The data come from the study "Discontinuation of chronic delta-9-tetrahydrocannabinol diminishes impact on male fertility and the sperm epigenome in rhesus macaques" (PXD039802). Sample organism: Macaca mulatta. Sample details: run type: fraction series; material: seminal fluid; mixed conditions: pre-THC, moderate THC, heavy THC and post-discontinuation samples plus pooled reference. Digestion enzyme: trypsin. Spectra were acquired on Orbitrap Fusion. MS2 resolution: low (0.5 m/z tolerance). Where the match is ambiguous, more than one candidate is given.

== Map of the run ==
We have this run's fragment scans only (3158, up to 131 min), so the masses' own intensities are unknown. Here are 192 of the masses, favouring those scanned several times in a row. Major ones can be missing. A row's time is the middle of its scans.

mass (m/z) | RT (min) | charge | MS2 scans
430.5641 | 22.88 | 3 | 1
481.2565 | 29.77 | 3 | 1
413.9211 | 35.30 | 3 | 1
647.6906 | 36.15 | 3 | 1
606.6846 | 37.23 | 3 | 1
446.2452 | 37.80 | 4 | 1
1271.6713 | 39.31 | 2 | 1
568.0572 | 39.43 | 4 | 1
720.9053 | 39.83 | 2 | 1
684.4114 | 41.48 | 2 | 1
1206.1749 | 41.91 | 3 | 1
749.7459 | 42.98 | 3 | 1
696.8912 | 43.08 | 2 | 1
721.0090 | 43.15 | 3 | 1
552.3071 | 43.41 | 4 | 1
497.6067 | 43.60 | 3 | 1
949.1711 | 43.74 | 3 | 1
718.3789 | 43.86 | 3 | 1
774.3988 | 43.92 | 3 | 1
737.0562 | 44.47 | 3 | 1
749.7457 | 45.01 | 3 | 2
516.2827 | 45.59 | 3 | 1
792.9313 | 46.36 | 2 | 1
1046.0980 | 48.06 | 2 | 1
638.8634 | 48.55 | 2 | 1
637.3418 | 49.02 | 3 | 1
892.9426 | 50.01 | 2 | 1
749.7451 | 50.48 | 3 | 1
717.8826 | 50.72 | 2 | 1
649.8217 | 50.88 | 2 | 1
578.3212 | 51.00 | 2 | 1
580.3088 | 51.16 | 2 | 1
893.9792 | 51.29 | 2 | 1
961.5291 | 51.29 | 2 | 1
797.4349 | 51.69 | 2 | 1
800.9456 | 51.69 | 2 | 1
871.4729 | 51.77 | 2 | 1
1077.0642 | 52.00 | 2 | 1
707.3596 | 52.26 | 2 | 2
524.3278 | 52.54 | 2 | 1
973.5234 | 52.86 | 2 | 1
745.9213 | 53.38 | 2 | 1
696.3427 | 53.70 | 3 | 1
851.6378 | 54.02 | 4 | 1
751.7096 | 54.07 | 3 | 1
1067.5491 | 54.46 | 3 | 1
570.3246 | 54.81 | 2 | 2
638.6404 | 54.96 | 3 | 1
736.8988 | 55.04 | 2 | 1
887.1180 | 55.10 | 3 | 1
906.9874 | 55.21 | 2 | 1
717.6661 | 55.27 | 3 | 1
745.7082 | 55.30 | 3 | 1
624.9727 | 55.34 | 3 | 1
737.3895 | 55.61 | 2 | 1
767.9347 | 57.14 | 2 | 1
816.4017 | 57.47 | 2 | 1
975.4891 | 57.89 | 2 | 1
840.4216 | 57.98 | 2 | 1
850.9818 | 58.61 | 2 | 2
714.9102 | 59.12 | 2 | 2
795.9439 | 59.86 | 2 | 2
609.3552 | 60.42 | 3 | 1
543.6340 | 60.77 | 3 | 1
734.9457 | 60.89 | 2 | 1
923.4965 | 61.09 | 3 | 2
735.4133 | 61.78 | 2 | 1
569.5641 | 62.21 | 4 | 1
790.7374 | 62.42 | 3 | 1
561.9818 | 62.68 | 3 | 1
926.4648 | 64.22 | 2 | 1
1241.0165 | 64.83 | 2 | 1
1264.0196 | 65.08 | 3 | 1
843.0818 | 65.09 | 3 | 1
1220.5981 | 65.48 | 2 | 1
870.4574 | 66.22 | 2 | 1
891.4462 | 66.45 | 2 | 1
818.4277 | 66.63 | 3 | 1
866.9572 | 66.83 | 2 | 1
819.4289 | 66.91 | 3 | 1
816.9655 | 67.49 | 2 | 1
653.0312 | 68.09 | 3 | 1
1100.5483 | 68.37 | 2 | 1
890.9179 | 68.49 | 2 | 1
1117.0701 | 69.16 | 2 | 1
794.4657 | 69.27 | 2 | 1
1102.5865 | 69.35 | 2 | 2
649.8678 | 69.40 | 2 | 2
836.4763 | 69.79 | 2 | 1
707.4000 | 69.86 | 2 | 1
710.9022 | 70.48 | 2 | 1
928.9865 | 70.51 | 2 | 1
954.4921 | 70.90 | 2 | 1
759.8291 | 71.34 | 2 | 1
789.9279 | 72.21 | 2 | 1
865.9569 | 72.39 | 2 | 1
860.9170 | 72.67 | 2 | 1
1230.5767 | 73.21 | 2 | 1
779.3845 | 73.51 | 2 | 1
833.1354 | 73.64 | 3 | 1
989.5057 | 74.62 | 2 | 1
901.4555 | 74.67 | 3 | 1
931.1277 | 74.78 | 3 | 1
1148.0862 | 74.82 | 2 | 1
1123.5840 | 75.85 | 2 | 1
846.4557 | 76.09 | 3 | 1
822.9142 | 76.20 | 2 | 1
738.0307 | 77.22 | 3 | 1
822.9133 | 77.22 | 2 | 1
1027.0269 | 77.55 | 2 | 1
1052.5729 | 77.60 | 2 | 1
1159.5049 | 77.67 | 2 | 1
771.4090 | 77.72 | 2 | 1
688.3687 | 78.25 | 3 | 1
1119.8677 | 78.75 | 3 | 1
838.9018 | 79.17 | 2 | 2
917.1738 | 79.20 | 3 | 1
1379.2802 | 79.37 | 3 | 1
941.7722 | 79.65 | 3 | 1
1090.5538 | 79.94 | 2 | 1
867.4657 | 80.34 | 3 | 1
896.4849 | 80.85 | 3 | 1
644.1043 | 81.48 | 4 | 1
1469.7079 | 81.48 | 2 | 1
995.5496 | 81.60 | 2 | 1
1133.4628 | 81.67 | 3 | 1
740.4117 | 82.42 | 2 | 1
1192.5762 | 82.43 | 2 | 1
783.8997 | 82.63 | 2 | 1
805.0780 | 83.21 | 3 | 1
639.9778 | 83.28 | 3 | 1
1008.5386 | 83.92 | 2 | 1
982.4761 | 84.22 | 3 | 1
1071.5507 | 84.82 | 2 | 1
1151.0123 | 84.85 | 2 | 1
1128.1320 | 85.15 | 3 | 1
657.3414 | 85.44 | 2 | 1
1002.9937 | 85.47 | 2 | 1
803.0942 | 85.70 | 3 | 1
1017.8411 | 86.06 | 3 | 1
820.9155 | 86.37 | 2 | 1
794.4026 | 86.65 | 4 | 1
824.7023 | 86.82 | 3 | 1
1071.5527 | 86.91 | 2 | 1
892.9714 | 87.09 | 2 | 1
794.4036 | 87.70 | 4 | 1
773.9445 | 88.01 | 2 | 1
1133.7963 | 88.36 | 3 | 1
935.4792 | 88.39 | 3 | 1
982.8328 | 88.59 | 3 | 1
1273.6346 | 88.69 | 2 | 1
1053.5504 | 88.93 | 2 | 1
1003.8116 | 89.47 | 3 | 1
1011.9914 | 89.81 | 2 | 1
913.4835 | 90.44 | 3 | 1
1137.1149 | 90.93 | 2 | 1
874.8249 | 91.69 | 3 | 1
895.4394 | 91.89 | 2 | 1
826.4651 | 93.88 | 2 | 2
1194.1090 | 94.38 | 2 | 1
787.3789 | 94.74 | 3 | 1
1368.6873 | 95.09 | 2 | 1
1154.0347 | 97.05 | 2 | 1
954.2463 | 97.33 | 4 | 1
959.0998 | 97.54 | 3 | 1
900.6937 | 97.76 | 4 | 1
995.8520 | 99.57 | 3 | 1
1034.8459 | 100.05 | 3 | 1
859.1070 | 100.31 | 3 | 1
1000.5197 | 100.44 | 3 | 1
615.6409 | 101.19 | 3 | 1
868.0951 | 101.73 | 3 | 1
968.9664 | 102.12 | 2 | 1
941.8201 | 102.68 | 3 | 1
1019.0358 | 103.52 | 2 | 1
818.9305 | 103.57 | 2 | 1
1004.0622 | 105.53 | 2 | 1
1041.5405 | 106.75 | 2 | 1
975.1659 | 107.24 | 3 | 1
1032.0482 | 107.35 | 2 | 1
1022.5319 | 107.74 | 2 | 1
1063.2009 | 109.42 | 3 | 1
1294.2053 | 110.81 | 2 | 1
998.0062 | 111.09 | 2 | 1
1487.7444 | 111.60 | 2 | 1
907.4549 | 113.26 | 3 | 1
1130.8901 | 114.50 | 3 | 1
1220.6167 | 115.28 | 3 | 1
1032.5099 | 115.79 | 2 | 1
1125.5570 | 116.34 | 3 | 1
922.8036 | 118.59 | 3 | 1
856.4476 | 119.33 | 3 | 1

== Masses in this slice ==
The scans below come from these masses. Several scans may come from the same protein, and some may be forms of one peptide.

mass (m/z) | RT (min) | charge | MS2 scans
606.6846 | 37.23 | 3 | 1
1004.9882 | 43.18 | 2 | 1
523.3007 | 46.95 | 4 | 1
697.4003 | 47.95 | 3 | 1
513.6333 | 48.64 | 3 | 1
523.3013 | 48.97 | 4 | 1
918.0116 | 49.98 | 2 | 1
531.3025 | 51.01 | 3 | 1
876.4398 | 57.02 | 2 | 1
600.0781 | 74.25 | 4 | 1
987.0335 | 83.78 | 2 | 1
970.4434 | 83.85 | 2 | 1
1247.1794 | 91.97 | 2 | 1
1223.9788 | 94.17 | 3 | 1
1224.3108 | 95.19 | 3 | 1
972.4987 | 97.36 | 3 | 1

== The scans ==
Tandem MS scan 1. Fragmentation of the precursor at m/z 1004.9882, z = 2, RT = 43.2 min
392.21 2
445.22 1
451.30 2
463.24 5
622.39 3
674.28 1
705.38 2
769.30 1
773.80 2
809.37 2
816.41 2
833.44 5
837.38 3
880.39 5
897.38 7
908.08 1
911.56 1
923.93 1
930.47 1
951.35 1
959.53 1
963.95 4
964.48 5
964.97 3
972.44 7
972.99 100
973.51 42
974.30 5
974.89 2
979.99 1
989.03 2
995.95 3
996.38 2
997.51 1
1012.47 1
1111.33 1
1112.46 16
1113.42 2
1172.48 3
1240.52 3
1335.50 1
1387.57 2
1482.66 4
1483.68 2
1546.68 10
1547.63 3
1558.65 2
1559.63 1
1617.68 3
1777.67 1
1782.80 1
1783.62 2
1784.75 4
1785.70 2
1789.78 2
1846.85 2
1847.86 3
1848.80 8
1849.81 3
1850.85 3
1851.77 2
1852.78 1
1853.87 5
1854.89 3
Peak assignments: 451.30 = y1 +K[TMTpro], 622.39 = y3 +GN, 897.38 = y5 +QM[Oxidation], 1172.48 = y7 +C[Carbamidomethyl]D, 1546.68 = y10 +PNY, 1617.68 = y11 +A, 392.21 = b1 +[TMTpro]-S, 463.24 = b2 +A, 837.38 = b5 +PNY, 1112.46 = b7 +C[Carbamidomethyl]D, 1240.52 = b8 +Q, 1387.57 = b9 +M[Oxidation], 1558.65 = b11 +GN, 880.39 = y5-NH3, 445.22 = b2-H2O, 995.95 = precursor-H2O²⁺, 1113.42 = b7 isotope, 1547.63 = y10 isotope, 1559.63 = b11 isotope
Interpretation: [TMTpro]-SAPNYC[Carbamidomethyl]DQM[Oxidation]GNK[TMTpro]
Match probability: 99%

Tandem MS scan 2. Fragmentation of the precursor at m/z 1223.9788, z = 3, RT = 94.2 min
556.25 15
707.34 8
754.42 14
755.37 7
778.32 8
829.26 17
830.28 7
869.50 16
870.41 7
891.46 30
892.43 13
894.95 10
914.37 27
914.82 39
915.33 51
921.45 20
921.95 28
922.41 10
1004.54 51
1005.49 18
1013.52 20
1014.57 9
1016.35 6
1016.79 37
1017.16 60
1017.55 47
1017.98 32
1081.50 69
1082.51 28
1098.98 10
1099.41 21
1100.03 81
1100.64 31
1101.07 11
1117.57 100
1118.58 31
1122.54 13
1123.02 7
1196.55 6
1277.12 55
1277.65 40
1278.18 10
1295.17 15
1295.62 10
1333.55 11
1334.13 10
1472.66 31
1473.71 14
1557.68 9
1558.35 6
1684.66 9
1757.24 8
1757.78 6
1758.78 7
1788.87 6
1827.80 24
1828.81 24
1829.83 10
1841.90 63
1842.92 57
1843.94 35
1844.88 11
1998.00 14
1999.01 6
Peak assignments: 556.25 = y5, 754.42 = y7 +VV, 869.50 = y8 +D, 1081.50 = y10 +PD, 1788.87 = y13 +C[Carbamidomethyl]K[TMTpro]D, 894.95 = y13²⁺, 1122.54 = y18²⁺, 1277.12 = y21²⁺ +PPD, 1333.55 = y22²⁺ +I, 707.34 = b4, 778.32 = b5 +A, 891.46 = b6 +L, 1004.54 = b7 +I, 1117.57 = b8 +I, 1295.17 = b19²⁺, 1557.68 = b24²⁺, 1684.66 = b27²⁺ +PVG, 755.37 = y7 isotope, 870.41 = y8 isotope, 892.43 = b6 isotope, 1005.49 = b7 isotope, 1082.51 = y10 isotope, 1118.58 = b8 isotope
Interpretation: [TMTpro]-SGEEALIIPPDAVAVDC[Carbamidomethyl]K[TMTpro]DPDDVVPVGQR
Match probability: 90%

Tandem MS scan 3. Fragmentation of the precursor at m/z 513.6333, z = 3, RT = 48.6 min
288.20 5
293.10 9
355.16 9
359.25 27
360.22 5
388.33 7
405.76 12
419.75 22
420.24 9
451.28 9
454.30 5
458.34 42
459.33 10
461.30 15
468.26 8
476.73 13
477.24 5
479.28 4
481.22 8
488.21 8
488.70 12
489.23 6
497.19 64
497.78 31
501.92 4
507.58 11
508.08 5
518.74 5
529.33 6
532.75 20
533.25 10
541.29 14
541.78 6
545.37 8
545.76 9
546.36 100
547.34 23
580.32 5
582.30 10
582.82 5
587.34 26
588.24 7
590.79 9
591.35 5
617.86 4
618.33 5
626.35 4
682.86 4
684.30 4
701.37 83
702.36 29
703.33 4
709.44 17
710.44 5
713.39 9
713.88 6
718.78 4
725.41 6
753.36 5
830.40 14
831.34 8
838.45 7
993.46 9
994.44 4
Peak assignments: 701.37 = y6, 830.40 = y7 +E, 993.46 = y8 +Y, 497.19 = y8²⁺, 532.75 = y9²⁺ +A, 546.36 = b3 +[TMTpro]-LGA, 709.44 = b4 +Y, 838.45 = b5 +E, 419.75 = b5²⁺, 476.73 = b6²⁺ +L, 682.86 = b10²⁺, 684.30 = y6-NH3, 488.21 = y8-H2O²⁺, 507.58 = precursor-H2O³⁺, 547.34 = b3 isotope, 702.36 = y6 isotope, 710.44 = b4 isotope, 831.34 = y7 isotope, 994.44 = y8 isotope
Interpretation: [TMTpro]-LGAYELVTGRR
Match probability: 85%

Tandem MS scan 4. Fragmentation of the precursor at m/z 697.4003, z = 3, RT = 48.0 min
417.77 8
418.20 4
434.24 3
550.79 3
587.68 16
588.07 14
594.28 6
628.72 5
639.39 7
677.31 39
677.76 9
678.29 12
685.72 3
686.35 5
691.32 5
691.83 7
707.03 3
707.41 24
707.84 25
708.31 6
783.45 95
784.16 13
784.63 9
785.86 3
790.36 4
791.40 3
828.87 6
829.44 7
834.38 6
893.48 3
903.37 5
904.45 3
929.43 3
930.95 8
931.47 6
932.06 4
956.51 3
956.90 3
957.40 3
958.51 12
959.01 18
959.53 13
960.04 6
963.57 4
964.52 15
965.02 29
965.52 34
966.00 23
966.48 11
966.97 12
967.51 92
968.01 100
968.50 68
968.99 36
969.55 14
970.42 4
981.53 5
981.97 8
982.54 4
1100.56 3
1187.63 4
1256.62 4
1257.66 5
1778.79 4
Peak assignments: 834.38 = y4, 417.77 = y4²⁺, 963.57 = y5 +E, 1100.56 = y6 +H, 550.79 = y6²⁺, 1187.63 = y7 +S, 594.28 = y7²⁺, 707.84 = y9²⁺ +LL, 828.87 = y11²⁺ +QD, 434.24 = b1 +[TMTpro]-E, 677.31 = b3 +QD, 790.36 = b4 +L, 903.37 = b5 +L, 1256.62 = b8 +SHE, 628.72 = b8²⁺, 959.01 = b11²⁺ +QK[TMTpro]V, 904.45 = b5 isotope
Interpretation: [TMTpro]-EQDLLSHEQK[TMTpro]VR
Match probability: 90%

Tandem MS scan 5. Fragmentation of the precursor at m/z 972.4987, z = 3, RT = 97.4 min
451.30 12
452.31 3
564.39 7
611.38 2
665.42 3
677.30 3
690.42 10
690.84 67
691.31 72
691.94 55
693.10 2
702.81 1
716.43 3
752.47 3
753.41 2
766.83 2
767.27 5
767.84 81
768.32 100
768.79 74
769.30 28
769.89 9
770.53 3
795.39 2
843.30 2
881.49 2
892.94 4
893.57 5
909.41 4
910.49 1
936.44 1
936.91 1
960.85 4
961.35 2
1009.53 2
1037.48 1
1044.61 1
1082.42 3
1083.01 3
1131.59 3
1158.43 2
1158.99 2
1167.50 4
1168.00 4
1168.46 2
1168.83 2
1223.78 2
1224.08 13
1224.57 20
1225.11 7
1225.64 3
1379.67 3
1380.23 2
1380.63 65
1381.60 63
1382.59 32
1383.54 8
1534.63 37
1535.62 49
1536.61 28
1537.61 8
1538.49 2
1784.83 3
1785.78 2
Peak assignments: 451.30 = y1 +K[TMTpro], 564.39 = y2 +L, 665.42 = y3 +T, 752.47 = y4 +S, 1044.61 = y6 +YE, 1131.59 = y7 +S, 909.41 = b5, 843.30 = b12²⁺, 1784.83 = b13 +V, 892.94 = b13²⁺, 1082.42 = b16²⁺ +SYE, 1167.50 = b18-H2O²⁺, 1224.08 = b19-H2O²⁺, 452.31 = y1 isotope, 753.41 = y4 isotope, 910.49 = b5 isotope, 1785.78 = b13 isotope
Interpretation: [TMTpro]-VYDQVGAQEFEDVSYESTLK[TMTpro]
Match probability: 90%

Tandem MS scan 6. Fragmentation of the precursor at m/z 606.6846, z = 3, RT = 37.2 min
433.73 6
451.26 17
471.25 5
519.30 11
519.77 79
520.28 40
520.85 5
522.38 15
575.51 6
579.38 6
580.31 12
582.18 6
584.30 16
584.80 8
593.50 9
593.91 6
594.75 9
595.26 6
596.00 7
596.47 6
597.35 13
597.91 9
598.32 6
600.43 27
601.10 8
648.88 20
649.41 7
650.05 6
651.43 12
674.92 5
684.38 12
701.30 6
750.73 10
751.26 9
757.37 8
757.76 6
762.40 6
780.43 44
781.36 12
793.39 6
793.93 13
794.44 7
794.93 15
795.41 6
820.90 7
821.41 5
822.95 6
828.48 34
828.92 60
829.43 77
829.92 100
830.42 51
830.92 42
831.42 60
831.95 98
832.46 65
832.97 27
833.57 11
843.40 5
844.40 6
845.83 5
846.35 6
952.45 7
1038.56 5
Peak assignments: 451.26 = y1 +K[TMTpro], 522.38 = y2 +A, 651.43 = y3 +E, 780.43 = y4 +E, 952.45 = y6 +GD, 1038.56 = b4, 519.77 = b4²⁺, 584.30 = b5²⁺ +E, 648.88 = b6²⁺ +E, 684.38 = b7²⁺ +A, 781.36 = y4 isotope
Interpretation: [TMTpro]-K[TMTpro]EGDEEAK[TMTpro]
Match probability: 99%

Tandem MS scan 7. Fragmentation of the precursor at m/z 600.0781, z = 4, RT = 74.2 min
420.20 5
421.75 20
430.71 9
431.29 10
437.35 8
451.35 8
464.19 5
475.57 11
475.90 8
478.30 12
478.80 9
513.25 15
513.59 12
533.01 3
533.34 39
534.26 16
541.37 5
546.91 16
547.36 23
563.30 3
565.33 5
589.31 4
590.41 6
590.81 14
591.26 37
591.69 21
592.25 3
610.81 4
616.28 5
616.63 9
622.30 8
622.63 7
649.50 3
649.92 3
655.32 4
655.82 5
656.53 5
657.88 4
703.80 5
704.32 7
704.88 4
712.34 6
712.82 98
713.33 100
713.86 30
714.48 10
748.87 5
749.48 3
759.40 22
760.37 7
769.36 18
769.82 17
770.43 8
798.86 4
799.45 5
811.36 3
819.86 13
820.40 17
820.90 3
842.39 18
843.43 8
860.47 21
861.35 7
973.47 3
Peak assignments: 451.35 = y1 +K[TMTpro], 565.33 = y2 +N, 591.26 = y7²⁺, 655.32 = y8²⁺ +E, 437.35 = y8³⁺, 713.33 = y9²⁺ +N[Deamidated], 769.36 = y10²⁺ +L, 513.59 = y10³⁺, 820.40 = y11²⁺ +T, 420.20 = b1 +[TMTpro]-D, 533.34 = b2 +L, 759.40 = b4 +PE, 860.47 = b5 +T, 973.47 = b6 +L, 799.45 = y4-H2O, 842.39 = b5-H2O, 547.36 = y2-H2O or y11³⁺, 534.26 = b2 isotope, 760.37 = b4 isotope, 843.43 = b5-H2O isotope, 861.35 = b5 isotope
Interpretation: [TMTpro]-DLPETLN[Deamidated]ELHLDHNK[TMTpro]
Match probability: 85%

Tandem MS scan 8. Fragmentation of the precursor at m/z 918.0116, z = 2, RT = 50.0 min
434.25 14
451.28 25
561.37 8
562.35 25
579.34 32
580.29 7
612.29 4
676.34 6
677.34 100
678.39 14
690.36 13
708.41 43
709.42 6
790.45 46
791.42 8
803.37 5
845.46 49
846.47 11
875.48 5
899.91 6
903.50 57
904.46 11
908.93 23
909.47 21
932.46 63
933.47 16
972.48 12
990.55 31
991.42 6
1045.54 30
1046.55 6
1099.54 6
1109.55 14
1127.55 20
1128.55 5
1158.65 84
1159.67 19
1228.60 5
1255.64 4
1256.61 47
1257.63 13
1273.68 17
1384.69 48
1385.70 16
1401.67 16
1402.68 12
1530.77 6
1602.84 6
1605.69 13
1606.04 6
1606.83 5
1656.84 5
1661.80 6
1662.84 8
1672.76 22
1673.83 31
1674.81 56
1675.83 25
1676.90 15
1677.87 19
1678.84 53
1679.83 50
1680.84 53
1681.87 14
Against scan 4, this peptide measures about 255.17 Da lighter. The peaks in common include that scan's b1, b3, b4, b5 and b8. Moved by the same mass: that scan's y4 to 579.34 (y2 here), y5 to 708.41 (y3 here), y6 to 845.46 (y4 here), y7 to 932.46 (y5 here).
Peak assignments: 451.28 = y1 +K[TMTpro], 579.34 = y2 +Q, 708.41 = y3 +E, 845.46 = y4 +H, 932.46 = y5 +S, 1045.54 = y6 +L, 1158.65 = y7 +L, 1273.68 = y8 +D, 1401.67 = y9 +Q, 434.25 = b1 +[TMTpro]-E, 677.34 = b3 +QD, 790.45 = b4 +L, 903.50 = b5 +L, 990.55 = b6 +S, 1127.55 = b7 +H, 1256.61 = b8 +E, 1384.69 = b9 +Q, 561.37 = y2-H2O, 690.36 = y3-H2O, 1255.64 = y8-H2O, 972.48 = b6-H2O, 1109.55 = b7-H2O, 875.48 = a5, 1099.54 = a7, 1228.60 = a8, 562.35 = b2 or y2-NH3, 908.93 = precursor-H2O²⁺, 580.29 = y2 isotope, 678.39 = b3 isotope, 709.42 = y3 isotope, 791.42 = b4 isotope, 846.47 = y4 isotope, 904.46 = b5 isotope, 933.47 = y5 isotope, 991.42 = b6 isotope, 1046.55 = y6 isotope, 1128.55 = b7 isotope, 1159.67 = y7 isotope, 1257.63 = b8 isotope, 1385.70 = b9 isotope, 1402.68 = y9 isotope
Interpretation: [TMTpro]-EQDLLSHEQK[TMTpro]
Match probability: 99%

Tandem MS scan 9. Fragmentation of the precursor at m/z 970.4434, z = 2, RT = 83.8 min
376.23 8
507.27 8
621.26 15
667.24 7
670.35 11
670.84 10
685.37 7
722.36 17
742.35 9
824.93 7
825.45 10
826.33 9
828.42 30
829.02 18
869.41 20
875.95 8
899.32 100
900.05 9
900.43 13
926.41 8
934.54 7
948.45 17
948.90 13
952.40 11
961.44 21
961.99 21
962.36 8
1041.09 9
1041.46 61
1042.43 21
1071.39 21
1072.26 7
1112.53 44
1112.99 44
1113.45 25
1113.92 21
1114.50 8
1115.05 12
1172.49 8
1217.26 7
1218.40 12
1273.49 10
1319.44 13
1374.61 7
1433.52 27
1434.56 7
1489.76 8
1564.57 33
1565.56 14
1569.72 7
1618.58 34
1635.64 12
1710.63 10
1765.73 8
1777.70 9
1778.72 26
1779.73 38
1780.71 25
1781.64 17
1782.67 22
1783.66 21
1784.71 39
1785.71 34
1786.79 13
Peak assignments: 667.24 = y5, 899.32 = y7 +MT, 1071.39 = y9 +GD, 1218.40 = y10 +F, 1319.44 = y11 +T, 1433.52 = y12 +N, 1564.57 = y13 +M, 376.23 = b1 +[TMTpro]-A, 507.27 = b2 +M, 621.26 = b3 +N, 722.36 = b4 +T, 869.41 = b5 +F, 926.41 = b6 +G, 1041.46 = b7 +D, 1172.49 = b8 +M, 1273.49 = b9 +T, 1489.76 = b11 +SE, 1618.58 = b12 +E, 1765.73 = b13 +F, 961.44 = precursor-H2O²⁺, 1042.43 = b7 isotope, 1072.26 = y9 isotope, 1434.56 = y12 isotope, 1565.56 = y13 isotope
Interpretation: [TMTpro]-AMNTFGDMTSEEFR
Match probability: 99%

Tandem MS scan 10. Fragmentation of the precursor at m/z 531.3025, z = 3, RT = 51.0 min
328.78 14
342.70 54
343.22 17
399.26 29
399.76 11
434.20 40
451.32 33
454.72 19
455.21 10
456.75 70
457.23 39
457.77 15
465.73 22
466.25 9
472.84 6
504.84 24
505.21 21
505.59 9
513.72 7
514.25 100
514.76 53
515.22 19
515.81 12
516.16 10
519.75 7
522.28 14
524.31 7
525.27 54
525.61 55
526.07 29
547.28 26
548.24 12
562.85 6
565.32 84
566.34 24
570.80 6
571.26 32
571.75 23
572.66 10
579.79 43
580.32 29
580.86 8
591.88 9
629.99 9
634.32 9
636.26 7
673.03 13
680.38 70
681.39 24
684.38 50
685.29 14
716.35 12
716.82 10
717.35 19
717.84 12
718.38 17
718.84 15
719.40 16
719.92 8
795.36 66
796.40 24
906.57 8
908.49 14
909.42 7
Peak assignments: 451.32 = y1 +K[TMTpro], 565.32 = y2 +N, 680.38 = y3 +N[Deamidated], 795.36 = y4 +D, 908.49 = y5 +L, 454.72 = y5²⁺, 579.79 = y7²⁺ +LH, 434.20 = b1 +[TMTpro]-E, 547.28 = b2 +L, 684.38 = b3 +H, 342.70 = b3²⁺, 399.26 = b4²⁺ +L, 456.75 = b5²⁺ +D, 514.25 = b6²⁺ +N[Deamidated], 571.26 = b7²⁺ +N, 570.80 = y7-H2O²⁺, 525.61 = precursor-H2O³⁺, 548.24 = b2 isotope, 566.34 = y2 isotope, 681.39 = y3 isotope, 685.29 = b3 isotope, 796.40 = y4 isotope, 909.42 = y5 isotope
Interpretation: [TMTpro]-ELHLDN[Deamidated]NK[TMTpro]
Match probability: 80%
Other contenders: [TMTpro]-ELHLDNN[Deamidated]K[TMTpro] - 15%

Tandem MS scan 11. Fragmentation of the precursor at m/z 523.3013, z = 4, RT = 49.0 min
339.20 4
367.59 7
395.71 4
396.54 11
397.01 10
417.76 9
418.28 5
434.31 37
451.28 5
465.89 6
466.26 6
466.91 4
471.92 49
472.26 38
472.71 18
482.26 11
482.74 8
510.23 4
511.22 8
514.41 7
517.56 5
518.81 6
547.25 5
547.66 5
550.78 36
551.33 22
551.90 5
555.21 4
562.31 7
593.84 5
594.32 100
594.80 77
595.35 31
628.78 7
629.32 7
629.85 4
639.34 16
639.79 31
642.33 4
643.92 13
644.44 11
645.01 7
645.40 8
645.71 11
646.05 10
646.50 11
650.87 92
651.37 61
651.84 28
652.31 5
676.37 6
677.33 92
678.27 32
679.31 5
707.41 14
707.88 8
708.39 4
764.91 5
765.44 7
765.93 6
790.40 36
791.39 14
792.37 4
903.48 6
Same neutral mass as scan 4, in a different charge state. Shared peaks include scan 4's b1, b3, b4, b5, y4²⁺, y6²⁺, y7²⁺ and y9²⁺.
Peak assignments: 417.76 = y4²⁺, 482.26 = y5²⁺ +E, 550.78 = y6²⁺ +H, 594.32 = y7²⁺ +S, 650.87 = y8²⁺ +L, 707.41 = y9²⁺ +L, 472.26 = y9³⁺, 764.91 = y10²⁺ +D, 434.31 = b1 +[TMTpro]-E, 562.31 = b2 +Q, 677.33 = b3 +D, 790.40 = b4 +L, 903.48 = b5 +L, 678.27 = b3 isotope, 791.39 = b4 isotope
Interpretation: [TMTpro]-EQDLLSHEQK[TMTpro]VR
Match probability: 99%

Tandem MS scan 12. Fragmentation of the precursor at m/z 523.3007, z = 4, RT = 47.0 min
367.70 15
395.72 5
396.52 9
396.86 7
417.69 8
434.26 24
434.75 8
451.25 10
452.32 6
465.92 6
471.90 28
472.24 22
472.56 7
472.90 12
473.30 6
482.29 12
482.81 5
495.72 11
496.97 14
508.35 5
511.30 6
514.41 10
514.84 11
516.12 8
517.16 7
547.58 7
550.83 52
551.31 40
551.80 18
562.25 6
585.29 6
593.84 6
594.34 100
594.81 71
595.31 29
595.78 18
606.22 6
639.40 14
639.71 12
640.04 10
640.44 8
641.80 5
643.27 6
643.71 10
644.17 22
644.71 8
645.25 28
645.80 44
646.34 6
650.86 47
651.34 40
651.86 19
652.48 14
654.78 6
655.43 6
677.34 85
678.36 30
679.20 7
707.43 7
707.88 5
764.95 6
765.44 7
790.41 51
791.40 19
The same precursor as scan 11, but 2 min earlier. Shared peaks include that scan's b3, b4, y6²⁺, y7²⁺, y8²⁺, y9²⁺, y9³⁺ and y10²⁺.
Peak assignments: 550.83 = y6²⁺, 594.34 = y7²⁺ +S, 650.86 = y8²⁺ +L, 707.43 = y9²⁺ +L, 472.24 = y9³⁺, 764.95 = y10²⁺ +D, 434.26 = b1 +[TMTpro]-E, 562.25 = b2 +Q, 677.34 = b3 +D, 790.41 = b4 +L, 495.72 = b6²⁺ +LS, 678.36 = b3 isotope, 791.40 = b4 isotope
Interpretation: [TMTpro]-EQDLLSHEQK[TMTpro]VR
Match probability: 99%

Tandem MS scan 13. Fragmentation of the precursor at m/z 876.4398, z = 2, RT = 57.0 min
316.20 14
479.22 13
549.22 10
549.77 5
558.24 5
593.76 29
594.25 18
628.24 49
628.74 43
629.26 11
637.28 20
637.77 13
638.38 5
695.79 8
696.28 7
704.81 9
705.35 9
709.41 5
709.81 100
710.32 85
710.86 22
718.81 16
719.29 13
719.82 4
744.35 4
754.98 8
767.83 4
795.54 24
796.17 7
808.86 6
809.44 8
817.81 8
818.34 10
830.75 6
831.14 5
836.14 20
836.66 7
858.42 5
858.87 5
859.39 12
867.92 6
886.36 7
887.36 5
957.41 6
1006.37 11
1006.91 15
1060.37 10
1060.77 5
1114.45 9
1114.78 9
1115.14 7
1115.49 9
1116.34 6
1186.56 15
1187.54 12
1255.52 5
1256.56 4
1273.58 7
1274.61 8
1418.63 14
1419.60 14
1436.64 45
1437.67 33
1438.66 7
Peak assignments: 316.20 = y3 +PTV, 479.22 = y4 +Y, 637.28 = y6 +AS, 795.54 = y8 +SA, 886.36 = b5, 957.41 = b6 +A, 1115.49 = b8 +SA, 558.24 = b8²⁺, 1186.56 = b9 +A, 593.76 = b9²⁺, 1273.58 = b10 +S, 1436.64 = b11 +Y, 718.81 = b11²⁺, 1255.52 = b10-H2O, 628.24 = b10-H2O²⁺, 1418.63 = b11-H2O, 1419.60 = b11-NH3, 709.81 = b11-H2O²⁺, 858.42 = a5, 549.22 = y5-NH3 or b8-H2O²⁺, 887.36 = b5 isotope, 1116.34 = b8 isotope, 1187.54 = b9 isotope, 1437.67 = b11 isotope
Interpretation: [TMTpro]-NHC[Carbamidomethyl]GIASAASYPTV
Match probability: 99%

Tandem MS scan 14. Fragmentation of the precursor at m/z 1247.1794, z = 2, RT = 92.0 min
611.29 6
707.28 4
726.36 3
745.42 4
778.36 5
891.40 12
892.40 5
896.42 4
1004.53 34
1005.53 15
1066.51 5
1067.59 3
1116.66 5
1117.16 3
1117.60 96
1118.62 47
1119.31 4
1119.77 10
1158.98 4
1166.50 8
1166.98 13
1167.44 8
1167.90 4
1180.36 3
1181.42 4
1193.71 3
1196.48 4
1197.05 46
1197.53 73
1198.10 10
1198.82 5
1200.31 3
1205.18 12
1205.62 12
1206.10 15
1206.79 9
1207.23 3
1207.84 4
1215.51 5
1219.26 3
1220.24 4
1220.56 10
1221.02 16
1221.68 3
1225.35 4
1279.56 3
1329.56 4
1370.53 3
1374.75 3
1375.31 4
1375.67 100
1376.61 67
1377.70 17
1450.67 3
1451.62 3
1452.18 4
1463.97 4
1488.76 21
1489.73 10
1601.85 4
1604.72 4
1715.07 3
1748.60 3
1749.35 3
Peak assignments: 611.29 = y2 +C[Carbamidomethyl]K[TMTpro], 726.36 = y3 +D, 896.42 = y5 +AV, 1066.51 = y7 +AV, 1375.67 = y10 +PPD, 1488.76 = y11 +I, 1601.85 = y12 +I, 1715.07 = y13 +L, 707.28 = b4, 778.36 = b5 +A, 891.40 = b6 +L, 1004.53 = b7 +I, 1117.60 = b8 +I, 892.40 = b6 isotope, 1005.53 = b7 isotope, 1067.59 = y7 isotope, 1118.62 = b8 isotope, 1376.61 = y10 isotope, 1489.73 = y11 isotope
Interpretation: [TMTpro]-SGEEALIIPPDAVAVDC[Carbamidomethyl]K[TMTpro] selected as M+1
Match probability: 99%

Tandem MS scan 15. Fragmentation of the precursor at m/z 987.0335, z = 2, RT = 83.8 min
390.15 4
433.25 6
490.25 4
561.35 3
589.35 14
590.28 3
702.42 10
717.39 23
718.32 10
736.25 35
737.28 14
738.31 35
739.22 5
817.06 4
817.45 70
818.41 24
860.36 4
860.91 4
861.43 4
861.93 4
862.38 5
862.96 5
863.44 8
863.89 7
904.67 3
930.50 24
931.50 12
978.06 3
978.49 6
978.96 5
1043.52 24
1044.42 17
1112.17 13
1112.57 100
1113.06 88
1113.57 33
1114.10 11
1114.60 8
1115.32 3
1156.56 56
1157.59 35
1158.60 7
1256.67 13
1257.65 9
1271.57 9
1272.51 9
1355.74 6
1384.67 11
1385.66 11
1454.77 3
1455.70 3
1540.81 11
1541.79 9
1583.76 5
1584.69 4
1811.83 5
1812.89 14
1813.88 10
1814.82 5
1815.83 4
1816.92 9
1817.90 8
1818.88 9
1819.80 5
Peak assignments: 390.15 = y4, 717.39 = y7 +VVE, 1043.52 = y10 +PND, 1156.56 = y11 +L, 1271.57 = y12 +D, 1384.67 = y13 +L, 1540.81 = y15 +GV, 433.25 = b1 +[TMTpro]-Q, 490.25 = b2 +G, 589.35 = b3 +V, 702.42 = b4 +L, 817.45 = b5 +D, 930.50 = b6 +L, 1256.67 = b9 +PND, 1355.74 = b10 +V, 1454.77 = b11 +V, 1583.76 = b12 +E, 561.35 = a3, 978.06 = precursor-H2O²⁺, 590.28 = b3 isotope, 718.32 = y7 isotope, 818.41 = b5 isotope, 931.50 = b6 isotope, 1044.42 = y10 isotope, 1157.59 = y11 isotope, 1257.65 = b9 isotope, 1272.51 = y12 isotope, 1385.66 = y13 isotope, 1455.70 = b11 isotope, 1541.79 = y15 isotope, 1584.69 = b12 isotope
Interpretation: [TMTpro]-QGVLDLPNDVVEGSAR
Match probability: 99%

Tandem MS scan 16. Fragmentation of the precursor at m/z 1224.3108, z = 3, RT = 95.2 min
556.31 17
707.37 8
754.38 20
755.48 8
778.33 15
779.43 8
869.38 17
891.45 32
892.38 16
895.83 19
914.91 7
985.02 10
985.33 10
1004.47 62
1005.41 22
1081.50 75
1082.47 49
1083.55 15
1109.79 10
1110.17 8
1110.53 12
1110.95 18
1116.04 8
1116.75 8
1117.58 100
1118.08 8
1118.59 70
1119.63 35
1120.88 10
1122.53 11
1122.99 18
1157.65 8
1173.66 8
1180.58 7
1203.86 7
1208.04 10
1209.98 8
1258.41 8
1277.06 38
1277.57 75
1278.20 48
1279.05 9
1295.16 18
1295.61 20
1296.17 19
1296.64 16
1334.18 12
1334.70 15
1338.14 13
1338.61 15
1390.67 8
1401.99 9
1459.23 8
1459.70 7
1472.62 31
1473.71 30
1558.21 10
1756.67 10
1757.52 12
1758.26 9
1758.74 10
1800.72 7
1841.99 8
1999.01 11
Peak assignments: -
Interpretation: no peptide assigned

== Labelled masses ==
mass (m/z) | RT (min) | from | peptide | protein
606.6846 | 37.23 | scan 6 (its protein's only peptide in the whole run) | [TMTpro]-K[TMTpro]EGDEEAK[TMTpro] | OXCT1 (rests on one peptide)
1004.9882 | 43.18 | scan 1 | [TMTpro]-SAPNYC[Carbamidomethyl]DQM[Oxidation]GNK[TMTpro] | PPP5C
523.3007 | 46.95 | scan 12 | [TMTpro]-EQDLLSHEQK[TMTpro]VR | Semenogelin II (A0A5F8AN13)
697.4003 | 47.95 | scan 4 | [TMTpro]-EQDLLSHEQK[TMTpro]VR | Semenogelin II (A0A5F8AN13)
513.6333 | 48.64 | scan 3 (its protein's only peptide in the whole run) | [TMTpro]-LGAYELVTGRR | ARID5A (rests on one peptide)
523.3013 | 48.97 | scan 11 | [TMTpro]-EQDLLSHEQK[TMTpro]VR | Semenogelin II (A0A5F8AN13)
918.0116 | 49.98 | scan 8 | [TMTpro]-EQDLLSHEQK[TMTpro] | Semenogelin II (A0A5F8AN13)
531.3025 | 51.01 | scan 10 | [TMTpro]-ELHLDN[Deamidated]NK[TMTpro] (site uncertain) | BGN
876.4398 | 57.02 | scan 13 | [TMTpro]-NHC[Carbamidomethyl]GIASAASYPTV | CTSL
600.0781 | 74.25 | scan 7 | [TMTpro]-DLPETLN[Deamidated]ELHLDHNK[TMTpro] | BGN
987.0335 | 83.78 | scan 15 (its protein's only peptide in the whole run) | [TMTpro]-QGVLDLPNDVVEGSAR | Ovostatin homolog 2-like (F6TLI5) (rests on one peptide)
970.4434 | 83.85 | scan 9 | [TMTpro]-AMNTFGDMTSEEFR | CTSL
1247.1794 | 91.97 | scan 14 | [TMTpro]-SGEEALIIPPDAVAVDC[Carbamidomethyl]K[TMTpro] selected as M+1 | ITM2B
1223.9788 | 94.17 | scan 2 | [TMTpro]-SGEEALIIPPDAVAVDC[Carbamidomethyl]K[TMTpro]DPDDVVPVGQR | ITM2B
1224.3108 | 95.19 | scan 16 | unknown | -
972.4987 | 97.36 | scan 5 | [TMTpro]-VYDQVGAQEFEDVSYESTLK[TMTpro] | THOP1

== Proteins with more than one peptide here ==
- Scans 2 and 14: 2 peptides of Integral membrane protein 2 (ITM2B, F7B0D0). These scans cover residues 22-50 of its 266 residues.
- Scans 4, 8, 11 and 12: 2 peptides of Semenogelin II (A0A5F8AN13). These scans cover residues 708-719 of its 756 residues.
- Scans 7 and 10: 2 peptides of Biglycan (BGN, F7ESZ3). These scans cover residues 364-378 and 419-426 of its 506 residues.
- Scans 9 and 13: 2 peptides of Cathepsin L (CTSL, F6VSF4). These scans cover residues 76-89 and 320-333 of its 333 residues.